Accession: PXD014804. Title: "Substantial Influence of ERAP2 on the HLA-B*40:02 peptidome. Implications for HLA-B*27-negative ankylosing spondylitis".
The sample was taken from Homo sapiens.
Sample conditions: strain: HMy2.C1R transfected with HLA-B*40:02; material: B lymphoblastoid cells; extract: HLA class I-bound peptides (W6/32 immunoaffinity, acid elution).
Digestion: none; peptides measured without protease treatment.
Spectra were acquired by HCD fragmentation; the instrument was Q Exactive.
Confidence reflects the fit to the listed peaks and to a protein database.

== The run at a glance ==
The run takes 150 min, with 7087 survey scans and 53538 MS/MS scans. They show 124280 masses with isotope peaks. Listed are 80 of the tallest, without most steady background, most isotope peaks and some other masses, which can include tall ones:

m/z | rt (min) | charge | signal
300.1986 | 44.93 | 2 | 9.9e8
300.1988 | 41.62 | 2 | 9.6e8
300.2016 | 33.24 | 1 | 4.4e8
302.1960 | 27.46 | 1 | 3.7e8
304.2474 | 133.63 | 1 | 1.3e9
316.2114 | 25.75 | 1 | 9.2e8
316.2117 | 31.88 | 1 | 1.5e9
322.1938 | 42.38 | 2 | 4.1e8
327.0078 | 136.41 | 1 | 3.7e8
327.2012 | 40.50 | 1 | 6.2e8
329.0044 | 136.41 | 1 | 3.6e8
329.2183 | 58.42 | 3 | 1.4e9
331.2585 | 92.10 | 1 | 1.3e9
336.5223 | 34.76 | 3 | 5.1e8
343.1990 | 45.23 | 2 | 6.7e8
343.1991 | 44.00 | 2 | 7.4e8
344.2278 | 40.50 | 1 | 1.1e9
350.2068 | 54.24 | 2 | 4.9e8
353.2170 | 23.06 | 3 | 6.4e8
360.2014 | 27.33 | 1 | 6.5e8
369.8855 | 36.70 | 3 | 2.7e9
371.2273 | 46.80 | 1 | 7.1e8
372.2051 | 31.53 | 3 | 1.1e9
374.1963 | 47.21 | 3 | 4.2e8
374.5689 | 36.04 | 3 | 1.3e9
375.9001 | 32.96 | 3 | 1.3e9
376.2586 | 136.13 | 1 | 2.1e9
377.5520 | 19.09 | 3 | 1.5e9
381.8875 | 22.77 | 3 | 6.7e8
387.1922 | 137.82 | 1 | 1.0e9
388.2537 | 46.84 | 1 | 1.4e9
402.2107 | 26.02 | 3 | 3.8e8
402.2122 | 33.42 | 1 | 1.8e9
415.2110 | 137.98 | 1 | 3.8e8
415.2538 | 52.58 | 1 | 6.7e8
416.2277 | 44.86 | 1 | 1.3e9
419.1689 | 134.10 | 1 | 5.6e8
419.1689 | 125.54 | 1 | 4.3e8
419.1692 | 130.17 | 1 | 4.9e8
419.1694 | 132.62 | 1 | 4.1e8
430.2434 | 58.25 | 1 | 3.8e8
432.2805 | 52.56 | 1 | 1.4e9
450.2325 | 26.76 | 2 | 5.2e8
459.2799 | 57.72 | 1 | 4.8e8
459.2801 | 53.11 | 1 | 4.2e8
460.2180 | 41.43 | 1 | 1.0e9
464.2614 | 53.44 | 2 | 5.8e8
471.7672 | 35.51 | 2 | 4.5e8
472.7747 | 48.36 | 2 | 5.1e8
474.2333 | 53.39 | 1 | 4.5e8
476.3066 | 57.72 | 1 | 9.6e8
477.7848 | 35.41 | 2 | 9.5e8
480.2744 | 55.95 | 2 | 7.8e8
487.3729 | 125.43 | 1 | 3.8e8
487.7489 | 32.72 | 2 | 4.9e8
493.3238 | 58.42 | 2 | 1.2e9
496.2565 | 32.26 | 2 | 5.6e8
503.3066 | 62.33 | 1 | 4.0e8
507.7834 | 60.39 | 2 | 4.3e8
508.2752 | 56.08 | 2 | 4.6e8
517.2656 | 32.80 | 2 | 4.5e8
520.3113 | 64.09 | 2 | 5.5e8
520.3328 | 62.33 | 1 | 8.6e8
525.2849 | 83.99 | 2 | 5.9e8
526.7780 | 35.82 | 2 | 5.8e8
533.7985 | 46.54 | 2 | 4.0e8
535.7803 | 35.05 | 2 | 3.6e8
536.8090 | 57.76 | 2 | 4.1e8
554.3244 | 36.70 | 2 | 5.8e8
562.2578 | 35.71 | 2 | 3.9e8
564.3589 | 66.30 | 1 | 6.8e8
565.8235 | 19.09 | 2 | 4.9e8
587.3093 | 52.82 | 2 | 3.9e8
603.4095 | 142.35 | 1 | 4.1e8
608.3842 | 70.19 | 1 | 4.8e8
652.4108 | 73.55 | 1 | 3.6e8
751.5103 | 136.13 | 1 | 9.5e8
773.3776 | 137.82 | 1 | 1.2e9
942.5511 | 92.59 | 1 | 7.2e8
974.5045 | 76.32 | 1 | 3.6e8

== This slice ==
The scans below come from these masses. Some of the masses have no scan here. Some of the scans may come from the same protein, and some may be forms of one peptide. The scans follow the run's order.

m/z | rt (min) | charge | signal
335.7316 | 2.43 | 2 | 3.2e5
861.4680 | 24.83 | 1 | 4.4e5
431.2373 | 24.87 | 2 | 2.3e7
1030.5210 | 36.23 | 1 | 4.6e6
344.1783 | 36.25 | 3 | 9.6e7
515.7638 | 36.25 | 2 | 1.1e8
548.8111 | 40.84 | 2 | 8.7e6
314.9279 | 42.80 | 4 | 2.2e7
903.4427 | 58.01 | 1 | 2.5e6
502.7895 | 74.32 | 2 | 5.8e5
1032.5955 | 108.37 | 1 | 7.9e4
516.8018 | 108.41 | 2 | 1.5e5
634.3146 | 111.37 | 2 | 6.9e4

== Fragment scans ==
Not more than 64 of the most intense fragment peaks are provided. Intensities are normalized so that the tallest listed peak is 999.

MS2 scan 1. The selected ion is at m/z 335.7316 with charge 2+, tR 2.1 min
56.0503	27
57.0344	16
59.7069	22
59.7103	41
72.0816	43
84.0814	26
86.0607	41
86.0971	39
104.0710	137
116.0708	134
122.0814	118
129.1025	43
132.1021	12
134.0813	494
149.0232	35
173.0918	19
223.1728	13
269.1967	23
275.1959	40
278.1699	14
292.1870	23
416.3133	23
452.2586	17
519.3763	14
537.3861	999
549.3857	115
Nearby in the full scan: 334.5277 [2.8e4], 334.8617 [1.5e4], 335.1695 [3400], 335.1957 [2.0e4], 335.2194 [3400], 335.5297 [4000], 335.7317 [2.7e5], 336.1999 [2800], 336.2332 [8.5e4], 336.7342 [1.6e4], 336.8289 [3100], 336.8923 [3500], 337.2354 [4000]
Putative IDs: unknown

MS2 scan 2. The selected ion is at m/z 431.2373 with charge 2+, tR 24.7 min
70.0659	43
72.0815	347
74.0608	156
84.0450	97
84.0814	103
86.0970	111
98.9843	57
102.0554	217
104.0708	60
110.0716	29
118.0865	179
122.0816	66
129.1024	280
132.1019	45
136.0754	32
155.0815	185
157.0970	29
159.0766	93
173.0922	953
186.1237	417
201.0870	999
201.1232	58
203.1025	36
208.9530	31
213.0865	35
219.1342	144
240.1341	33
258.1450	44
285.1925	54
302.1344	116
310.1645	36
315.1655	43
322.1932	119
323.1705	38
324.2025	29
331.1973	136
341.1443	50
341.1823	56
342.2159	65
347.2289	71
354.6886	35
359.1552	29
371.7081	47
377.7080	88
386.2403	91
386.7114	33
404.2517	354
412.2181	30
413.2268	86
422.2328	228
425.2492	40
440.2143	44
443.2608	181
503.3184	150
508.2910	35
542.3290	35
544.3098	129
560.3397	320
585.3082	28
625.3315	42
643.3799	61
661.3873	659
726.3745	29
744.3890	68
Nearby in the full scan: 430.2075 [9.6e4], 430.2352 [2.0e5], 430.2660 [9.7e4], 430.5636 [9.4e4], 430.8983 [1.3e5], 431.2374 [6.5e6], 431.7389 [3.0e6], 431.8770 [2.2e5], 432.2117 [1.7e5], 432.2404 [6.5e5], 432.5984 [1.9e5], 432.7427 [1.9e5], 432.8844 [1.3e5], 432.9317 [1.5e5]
Putative IDs:
1) AETGVGKTV [99%]
Source protein: Elongin-A (ELOA, Q14241)
Matched peaks: 72.0815 -> Imm-V | 74.0608 -> Imm-T | 84.0450 -> Imm-E-H2O | 84.0814 -> Imm-K-NH3 | 102.0554 -> Imm-E | 118.0865 -> y1 | 129.1024 -> internal GV-CO | 157.0970 -> internal GV | 159.0766 -> internal TG | 173.0922 -> a2 | 186.1237 -> internal GK | 201.0870 -> b2 | 201.1232 -> y2-H2O | 219.1342 -> y2 | 240.1341 -> internal TGV-H2O | 258.1450 -> internal TGV | 285.1925 -> internal VGK | 302.1344 -> b3 | 315.1655 -> internal TGVG | 322.1932 -> y7-H2O++ | 331.1973 -> y7++ | 341.1443 -> b4-H2O | 342.2159 -> internal GVGK | 347.2289 -> y3 | 359.1552 -> b4 | 386.2403 -> y4-H2O | 386.7114 -> y8-H2O++ | 404.2517 -> y4 | 422.2328 -> p-H2O++ | 440.2143 -> b5-H2O | 503.3184 -> y5 | 542.3290 -> y6-H2O | 560.3397 -> y6 | 625.3315 -> b7-H2O | 643.3799 -> y7-H2O | 661.3873 -> y7 | 726.3745 -> b8-H2O | 744.3890 -> b8

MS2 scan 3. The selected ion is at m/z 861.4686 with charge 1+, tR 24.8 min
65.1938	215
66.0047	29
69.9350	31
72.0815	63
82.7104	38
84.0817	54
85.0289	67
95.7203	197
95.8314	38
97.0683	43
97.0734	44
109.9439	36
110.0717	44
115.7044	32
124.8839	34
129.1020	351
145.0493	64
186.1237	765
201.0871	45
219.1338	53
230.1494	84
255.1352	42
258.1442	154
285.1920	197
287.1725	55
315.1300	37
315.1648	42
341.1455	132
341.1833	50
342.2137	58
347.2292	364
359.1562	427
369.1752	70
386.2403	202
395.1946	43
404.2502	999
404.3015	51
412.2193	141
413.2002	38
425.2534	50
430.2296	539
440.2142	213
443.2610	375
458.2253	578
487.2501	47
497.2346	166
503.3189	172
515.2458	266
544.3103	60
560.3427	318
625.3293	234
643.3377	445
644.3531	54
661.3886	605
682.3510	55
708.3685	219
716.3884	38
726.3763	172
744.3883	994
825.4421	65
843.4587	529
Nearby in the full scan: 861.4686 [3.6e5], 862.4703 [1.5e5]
The same neutral mass as scan 2, at another charge and at about the same time. The peaks in common include that scan's b4, b8, y2, y3, y4, y5, y6 and y7.
Putative IDs:
1) AETGVGKTV [99%]
Source protein: Elongin-A (ELOA, Q14241)
Matched peaks: 72.0815 -> Imm-V | 84.0817 -> Imm-K-NH3 | 186.1237 -> internal GK | 201.0871 -> b2 | 219.1338 -> y2 | 230.1494 -> internal KT | 258.1442 -> internal TGV | 285.1920 -> internal VGK | 287.1725 -> internal GKT | 315.1648 -> internal TGVG | 341.1455 -> b4-H2O | 342.2137 -> internal GVGK | 347.2292 -> y3 | 359.1562 -> b4 | 386.2403 -> y4-H2O | 404.2502 -> y4 | 430.2296 -> a5 | 440.2142 -> b5-H2O | 458.2253 -> b5 | 487.2501 -> a6 | 497.2346 -> b6-H2O | 503.3189 -> y5 | 515.2458 -> b6 | 560.3427 -> y6 | 625.3293 -> b7-H2O | 643.3377 -> b7 | 661.3886 -> y7 | 726.3763 -> b8-H2O | 744.3883 -> b8 | 843.4587 -> p-H2O

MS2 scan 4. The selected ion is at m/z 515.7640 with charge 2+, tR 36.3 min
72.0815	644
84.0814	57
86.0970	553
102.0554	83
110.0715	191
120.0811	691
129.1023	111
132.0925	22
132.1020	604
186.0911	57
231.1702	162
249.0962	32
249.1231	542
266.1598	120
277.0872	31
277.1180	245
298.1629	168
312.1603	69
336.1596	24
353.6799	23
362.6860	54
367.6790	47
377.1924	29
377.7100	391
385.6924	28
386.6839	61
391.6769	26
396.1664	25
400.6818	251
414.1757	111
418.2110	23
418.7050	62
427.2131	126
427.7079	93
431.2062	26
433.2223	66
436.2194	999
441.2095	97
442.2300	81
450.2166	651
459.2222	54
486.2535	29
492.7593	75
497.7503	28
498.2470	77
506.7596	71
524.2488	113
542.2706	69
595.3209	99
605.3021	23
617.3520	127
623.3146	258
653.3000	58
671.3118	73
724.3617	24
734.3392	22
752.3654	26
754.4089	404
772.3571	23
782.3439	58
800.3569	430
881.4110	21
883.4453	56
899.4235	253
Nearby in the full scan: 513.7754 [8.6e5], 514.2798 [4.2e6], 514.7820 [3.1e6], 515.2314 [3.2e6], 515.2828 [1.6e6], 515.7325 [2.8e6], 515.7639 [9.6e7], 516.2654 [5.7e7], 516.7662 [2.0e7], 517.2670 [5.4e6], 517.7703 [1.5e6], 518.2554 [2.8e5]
Putative IDs:
1) FEHKEEVL [99%]
Source protein: Guanine nucleotide-binding protein-like 3-like protein (GNL3L, Q9NVN8)
Matched peaks: 72.0815 -> Imm-V | 84.0814 -> Imm-K-NH3 | 86.0970 -> Imm-L/I | 102.0554 -> Imm-E | 110.0715 -> Imm-H | 120.0811 -> Imm-F | 132.1020 -> y1 | 231.1702 -> y2 | 249.1231 -> a2 | 266.1598 -> internal HK | 277.1180 -> b2 | 336.1596 -> b5++ | 377.7100 -> y6++ | 391.6769 -> b6-H2O++ | 396.1664 -> b3-H2O | 400.6818 -> b6++ | 414.1757 -> b3 | 433.2223 -> y7-H2O++ | 441.2095 -> b7-H2O++ | 442.2300 -> y7++ | 450.2166 -> b7++ | 486.2535 -> internal KEEV | 506.7596 -> p-H2O++ | 524.2488 -> internal EHKE | 542.2706 -> b4 | 617.3520 -> y5 | 653.3000 -> b5-H2O | 671.3118 -> b5 | 754.4089 -> y6 | 772.3571 -> a6 | 782.3439 -> b6-H2O | 800.3569 -> b6 | 881.4110 -> b7-H2O | 883.4453 -> y7 | 899.4235 -> b7

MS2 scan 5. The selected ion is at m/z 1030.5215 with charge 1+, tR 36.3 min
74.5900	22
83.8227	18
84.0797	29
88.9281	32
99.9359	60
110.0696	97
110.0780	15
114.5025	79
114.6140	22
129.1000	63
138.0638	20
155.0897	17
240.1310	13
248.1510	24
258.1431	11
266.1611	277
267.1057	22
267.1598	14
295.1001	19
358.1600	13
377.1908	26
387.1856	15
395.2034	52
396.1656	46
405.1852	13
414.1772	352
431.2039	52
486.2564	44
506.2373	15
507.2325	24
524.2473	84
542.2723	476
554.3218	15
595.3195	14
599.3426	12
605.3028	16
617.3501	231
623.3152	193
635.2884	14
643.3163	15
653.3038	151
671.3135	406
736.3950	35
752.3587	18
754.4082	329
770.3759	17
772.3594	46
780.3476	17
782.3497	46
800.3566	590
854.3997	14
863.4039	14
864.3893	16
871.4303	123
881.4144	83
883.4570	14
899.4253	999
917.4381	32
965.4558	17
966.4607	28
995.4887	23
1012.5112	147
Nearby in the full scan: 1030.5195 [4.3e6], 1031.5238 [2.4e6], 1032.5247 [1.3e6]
The same neutral mass as scan 4, in a different charge state and at about the same time. Recurring here: that scan's b3, b4, b5, b6, b7, y5, y6 and y7.
Putative IDs:
1) FEHKEEVL [99%]
Source protein: Guanine nucleotide-binding protein-like 3-like protein (GNL3L, Q9NVN8)
Matched peaks: 84.0797 -> Imm-K-NH3 | 110.0696 -> Imm-H | 258.1431 -> internal KE | 266.1611 -> internal HK | 358.1600 -> internal EEV | 377.1908 -> internal EHK-H2O | 387.1856 -> internal KEE | 395.2034 -> internal EHK | 414.1772 -> b3 | 486.2564 -> internal KEEV | 524.2473 -> internal EHKE | 542.2723 -> b4 | 599.3426 -> y5-H2O | 617.3501 -> y5 | 643.3163 -> a5 | 653.3038 -> b5-H2O | 671.3135 -> b5 | 736.3950 -> y6-H2O | 754.4082 -> y6 | 772.3594 -> a6 | 782.3497 -> b6-H2O | 800.3566 -> b6 | 871.4303 -> a7 | 881.4144 -> b7-H2O | 883.4570 -> y7 | 899.4253 -> b7 | 1012.5112 -> p-H2O

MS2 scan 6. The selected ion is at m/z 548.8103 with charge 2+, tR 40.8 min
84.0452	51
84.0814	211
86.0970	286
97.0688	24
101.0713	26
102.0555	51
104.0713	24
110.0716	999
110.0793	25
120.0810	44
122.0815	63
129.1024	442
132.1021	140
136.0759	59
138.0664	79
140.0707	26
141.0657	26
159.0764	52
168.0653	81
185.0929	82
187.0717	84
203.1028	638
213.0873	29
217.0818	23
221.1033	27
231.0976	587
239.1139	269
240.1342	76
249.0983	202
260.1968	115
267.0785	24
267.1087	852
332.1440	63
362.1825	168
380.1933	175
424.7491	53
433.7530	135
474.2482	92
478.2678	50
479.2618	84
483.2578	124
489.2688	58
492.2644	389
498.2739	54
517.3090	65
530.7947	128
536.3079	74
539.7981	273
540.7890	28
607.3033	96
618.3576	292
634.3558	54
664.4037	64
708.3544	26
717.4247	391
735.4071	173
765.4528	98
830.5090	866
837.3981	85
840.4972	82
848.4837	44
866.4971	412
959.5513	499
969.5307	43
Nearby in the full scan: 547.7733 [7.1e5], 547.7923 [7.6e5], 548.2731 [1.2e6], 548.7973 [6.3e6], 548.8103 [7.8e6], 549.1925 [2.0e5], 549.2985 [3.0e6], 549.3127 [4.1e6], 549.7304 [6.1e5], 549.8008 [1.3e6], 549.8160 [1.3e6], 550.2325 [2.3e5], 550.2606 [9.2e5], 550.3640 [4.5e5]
Putative IDs:
1) HELVTTQRL [99%]
Source protein: HAUS augmin-like complex subunit 8 (HAUS8, Q9BT25)
Matched peaks: 84.0452 -> Imm-E-H2O | 86.0970 -> Imm-L/I | 101.0713 -> Imm-Q | 102.0555 -> Imm-E | 110.0716 -> Imm-H | 132.1021 -> y1 | 185.0929 -> internal TT-H2O | 203.1028 -> internal TT | 239.1139 -> a2 | 240.1342 -> b4++ | 249.0983 -> b2-H2O | 267.1087 -> b2 | 362.1825 -> b3-H2O | 380.1933 -> b3 | 479.2618 -> b4 | 483.2578 -> b8++ | 517.3090 -> y4 | 539.7981 -> p-H2O++ | 618.3576 -> y5 | 717.4247 -> y6 | 830.5090 -> y7 | 959.5513 -> y8
Probable second peptide in the scan: TETTKFEKL [z=2] - 231.0976 -> b2 | 260.1968 -> y2 | 332.1440 -> b3 | 536.3079 -> y4 | 664.4037 -> y5 | 708.3544 -> b6 | 765.4528 -> y6 | 837.3981 -> b7 | 866.4971 -> y7

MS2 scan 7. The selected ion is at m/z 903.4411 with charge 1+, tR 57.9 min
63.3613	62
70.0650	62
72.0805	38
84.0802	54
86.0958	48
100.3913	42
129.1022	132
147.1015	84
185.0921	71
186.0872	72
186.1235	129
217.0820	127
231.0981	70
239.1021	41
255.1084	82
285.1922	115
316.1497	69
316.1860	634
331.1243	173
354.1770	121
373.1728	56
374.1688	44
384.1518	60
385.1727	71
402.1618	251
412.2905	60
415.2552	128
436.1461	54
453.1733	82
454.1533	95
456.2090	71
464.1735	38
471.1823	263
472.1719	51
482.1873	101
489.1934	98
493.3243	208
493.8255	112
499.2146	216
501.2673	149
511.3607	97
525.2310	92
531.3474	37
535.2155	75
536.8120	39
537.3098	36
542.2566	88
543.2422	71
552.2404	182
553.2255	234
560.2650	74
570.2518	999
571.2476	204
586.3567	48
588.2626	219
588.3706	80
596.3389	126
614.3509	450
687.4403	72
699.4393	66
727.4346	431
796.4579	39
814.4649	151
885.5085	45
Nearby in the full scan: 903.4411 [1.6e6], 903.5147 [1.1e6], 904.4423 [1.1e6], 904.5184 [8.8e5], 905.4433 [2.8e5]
Putative IDs:
1) SENASVPSL [99%]
Source protein: Histone acetyltransferase p300 (EP300, Q09472)
Matched peaks: 70.0650 -> Imm-P | 72.0805 -> Imm-V | 86.0958 -> Imm-L/I | 217.0820 -> b2 | 316.1860 -> y3 | 331.1243 -> b3 | 374.1688 -> a4 | 384.1518 -> b4-H2O | 402.1618 -> b4 | 415.2552 -> y4 | 471.1823 -> b5-H2O | 472.1719 -> b5-NH3 | 489.1934 -> b5 | 560.2650 -> a6 | 570.2518 -> b6-H2O | 588.2626 -> b6
Probable second peptide in the scan: SEVGKLLSA [z=1] - 316.1497 -> b3 | 373.1728 -> b4 | 501.2673 -> b5 | 531.3474 -> y5 | 588.3706 -> y6 | 614.3509 -> b6 | 687.4403 -> y7 | 727.4346 -> b7 | 814.4649 -> b8

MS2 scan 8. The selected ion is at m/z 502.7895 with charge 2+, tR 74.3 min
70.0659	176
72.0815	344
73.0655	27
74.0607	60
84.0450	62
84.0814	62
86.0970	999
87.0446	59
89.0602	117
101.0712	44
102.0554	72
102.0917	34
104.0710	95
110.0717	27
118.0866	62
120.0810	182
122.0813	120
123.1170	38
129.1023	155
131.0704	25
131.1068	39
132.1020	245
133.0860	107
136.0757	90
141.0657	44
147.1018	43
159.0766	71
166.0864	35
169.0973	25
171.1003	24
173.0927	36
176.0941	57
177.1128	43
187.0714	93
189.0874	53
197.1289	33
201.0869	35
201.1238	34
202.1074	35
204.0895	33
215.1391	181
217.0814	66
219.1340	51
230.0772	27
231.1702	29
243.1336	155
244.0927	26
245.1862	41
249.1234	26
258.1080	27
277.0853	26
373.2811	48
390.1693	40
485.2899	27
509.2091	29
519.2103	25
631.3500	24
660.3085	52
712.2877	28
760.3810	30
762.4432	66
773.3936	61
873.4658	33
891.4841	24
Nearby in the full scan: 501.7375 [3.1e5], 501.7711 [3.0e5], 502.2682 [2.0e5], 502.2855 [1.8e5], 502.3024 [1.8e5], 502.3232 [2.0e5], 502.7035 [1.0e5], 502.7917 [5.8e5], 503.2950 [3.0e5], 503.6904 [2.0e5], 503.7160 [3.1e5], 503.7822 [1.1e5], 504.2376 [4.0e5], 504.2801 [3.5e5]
Putative IDs:
1) LEM[+15.9949]EIKLL [98%]
Source protein: Guanine nucleotide-binding protein-like 3-like protein (GNL3L, Q9NVN8)
Matched peaks: 84.0450 -> Imm-E-H2O | 84.0814 -> Imm-K-NH3 | 86.0970 -> Imm-L/I | 102.0554 -> Imm-E | 132.1020 -> y1 | 215.1391 -> a2 | 243.1336 -> b2 | 245.1862 -> y2 | 373.2811 -> y3 | 390.1693 -> b3 | 519.2103 -> b4 | 762.4432 -> y6 | 891.4841 -> y7

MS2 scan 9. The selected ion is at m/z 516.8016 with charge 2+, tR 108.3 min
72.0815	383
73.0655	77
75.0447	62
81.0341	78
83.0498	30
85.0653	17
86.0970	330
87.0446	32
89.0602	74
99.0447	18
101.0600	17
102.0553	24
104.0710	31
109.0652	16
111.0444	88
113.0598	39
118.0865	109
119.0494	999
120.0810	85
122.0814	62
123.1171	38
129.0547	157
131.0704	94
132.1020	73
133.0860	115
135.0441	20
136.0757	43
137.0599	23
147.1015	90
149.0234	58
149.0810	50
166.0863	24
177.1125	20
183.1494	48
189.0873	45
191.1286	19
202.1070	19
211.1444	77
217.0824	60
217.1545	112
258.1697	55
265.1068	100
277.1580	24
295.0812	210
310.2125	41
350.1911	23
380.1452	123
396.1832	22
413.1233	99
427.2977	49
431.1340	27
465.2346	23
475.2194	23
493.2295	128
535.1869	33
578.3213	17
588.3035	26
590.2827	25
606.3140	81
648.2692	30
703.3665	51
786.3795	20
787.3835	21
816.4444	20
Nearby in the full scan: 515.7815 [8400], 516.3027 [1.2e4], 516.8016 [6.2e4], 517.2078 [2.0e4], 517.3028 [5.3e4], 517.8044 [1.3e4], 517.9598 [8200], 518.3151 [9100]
Putative IDs:
1) SEYLIPIVV [99%]
Source protein: Putative serine/threonine-protein phosphatase 4 regulatory subunit 1-like (PPP4R1L, Q9P1A2)
Matched peaks: 72.0815 -> Imm-V | 86.0970 -> Imm-L/I | 102.0553 -> Imm-E | 118.0865 -> y1 | 136.0757 -> Imm-Y | 189.0873 -> a2 | 217.0824 -> b2 | 217.1545 -> y2 | 310.2125 -> internal PIV | 380.1452 -> b3 | 465.2346 -> a4 | 475.2194 -> b4-H2O | 493.2295 -> b4 | 578.3213 -> a5 | 588.3035 -> b5-H2O | 606.3140 -> b5 | 703.3665 -> b6 | 816.4444 -> b7

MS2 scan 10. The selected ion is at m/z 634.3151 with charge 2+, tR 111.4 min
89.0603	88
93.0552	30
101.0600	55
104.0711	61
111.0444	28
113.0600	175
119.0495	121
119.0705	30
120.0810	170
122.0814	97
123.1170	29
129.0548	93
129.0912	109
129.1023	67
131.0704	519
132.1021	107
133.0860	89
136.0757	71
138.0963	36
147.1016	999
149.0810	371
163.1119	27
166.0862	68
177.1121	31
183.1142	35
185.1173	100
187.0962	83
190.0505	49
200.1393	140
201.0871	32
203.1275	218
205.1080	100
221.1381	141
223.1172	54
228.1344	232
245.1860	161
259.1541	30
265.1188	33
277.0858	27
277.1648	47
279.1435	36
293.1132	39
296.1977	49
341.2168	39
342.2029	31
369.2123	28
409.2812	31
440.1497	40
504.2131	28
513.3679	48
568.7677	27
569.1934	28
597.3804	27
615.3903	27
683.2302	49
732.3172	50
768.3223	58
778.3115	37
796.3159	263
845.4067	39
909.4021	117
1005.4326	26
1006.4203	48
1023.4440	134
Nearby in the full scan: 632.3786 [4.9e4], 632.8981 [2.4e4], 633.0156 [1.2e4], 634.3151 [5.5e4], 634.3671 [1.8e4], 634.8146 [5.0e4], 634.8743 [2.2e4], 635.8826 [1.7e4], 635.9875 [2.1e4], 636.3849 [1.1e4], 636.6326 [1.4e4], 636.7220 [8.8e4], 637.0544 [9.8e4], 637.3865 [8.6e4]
Putative IDs:
1) YEM[+15.9949]EGGLLNLL [99%]
Source protein: Coiled-coil domain-containing protein 28B (CCDC28B, Q9BUN5)
Matched peaks: 132.1021 -> y1 | 136.0757 -> Imm-Y | 245.1860 -> y2 | 265.1188 -> a2 | 293.1132 -> b2 | 341.2168 -> y3-H2O | 342.2029 -> y3-NH3 | 440.1497 -> b3 | 569.1934 -> b4 | 683.2302 -> b6 | 732.3172 -> b7-CH4SO | 768.3223 -> a7 | 778.3115 -> b7-H2O | 796.3159 -> b7 | 845.4067 -> b8-CH4SO | 909.4021 -> b8 | 1005.4326 -> b9-H2O | 1006.4203 -> b9-NH3 | 1023.4440 -> b9

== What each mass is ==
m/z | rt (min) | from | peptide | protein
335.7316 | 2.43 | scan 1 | not assigned | -
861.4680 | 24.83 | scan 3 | AETGVGKTV | ELOA
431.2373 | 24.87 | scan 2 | AETGVGKTV | ELOA
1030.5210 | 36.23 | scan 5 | FEHKEEVL | GNL3L
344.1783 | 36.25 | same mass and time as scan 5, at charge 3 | FEHKEEVL | GNL3L
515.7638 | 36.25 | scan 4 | FEHKEEVL | GNL3L
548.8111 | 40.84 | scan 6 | HELVTTQRL | HAUS8
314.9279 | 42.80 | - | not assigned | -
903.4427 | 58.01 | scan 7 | SENASVPSL | EP300
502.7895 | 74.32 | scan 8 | LEM[+15.9949]EIKLL | GNL3L
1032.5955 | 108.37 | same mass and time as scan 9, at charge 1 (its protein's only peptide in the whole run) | SEYLIPIVV | PPP4R1L (rests on one peptide)
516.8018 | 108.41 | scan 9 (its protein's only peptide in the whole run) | SEYLIPIVV | PPP4R1L (rests on one peptide)
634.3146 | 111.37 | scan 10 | YEM[+15.9949]EGGLLNLL | CCDC28B

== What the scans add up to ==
- Scans 4, 5 and 8: 2 peptides of Guanine nucleotide-binding protein-like 3-like protein (GNL3L, Q9NVN8). These scans cover residues 99-106 and 456-463 of its 582 residues.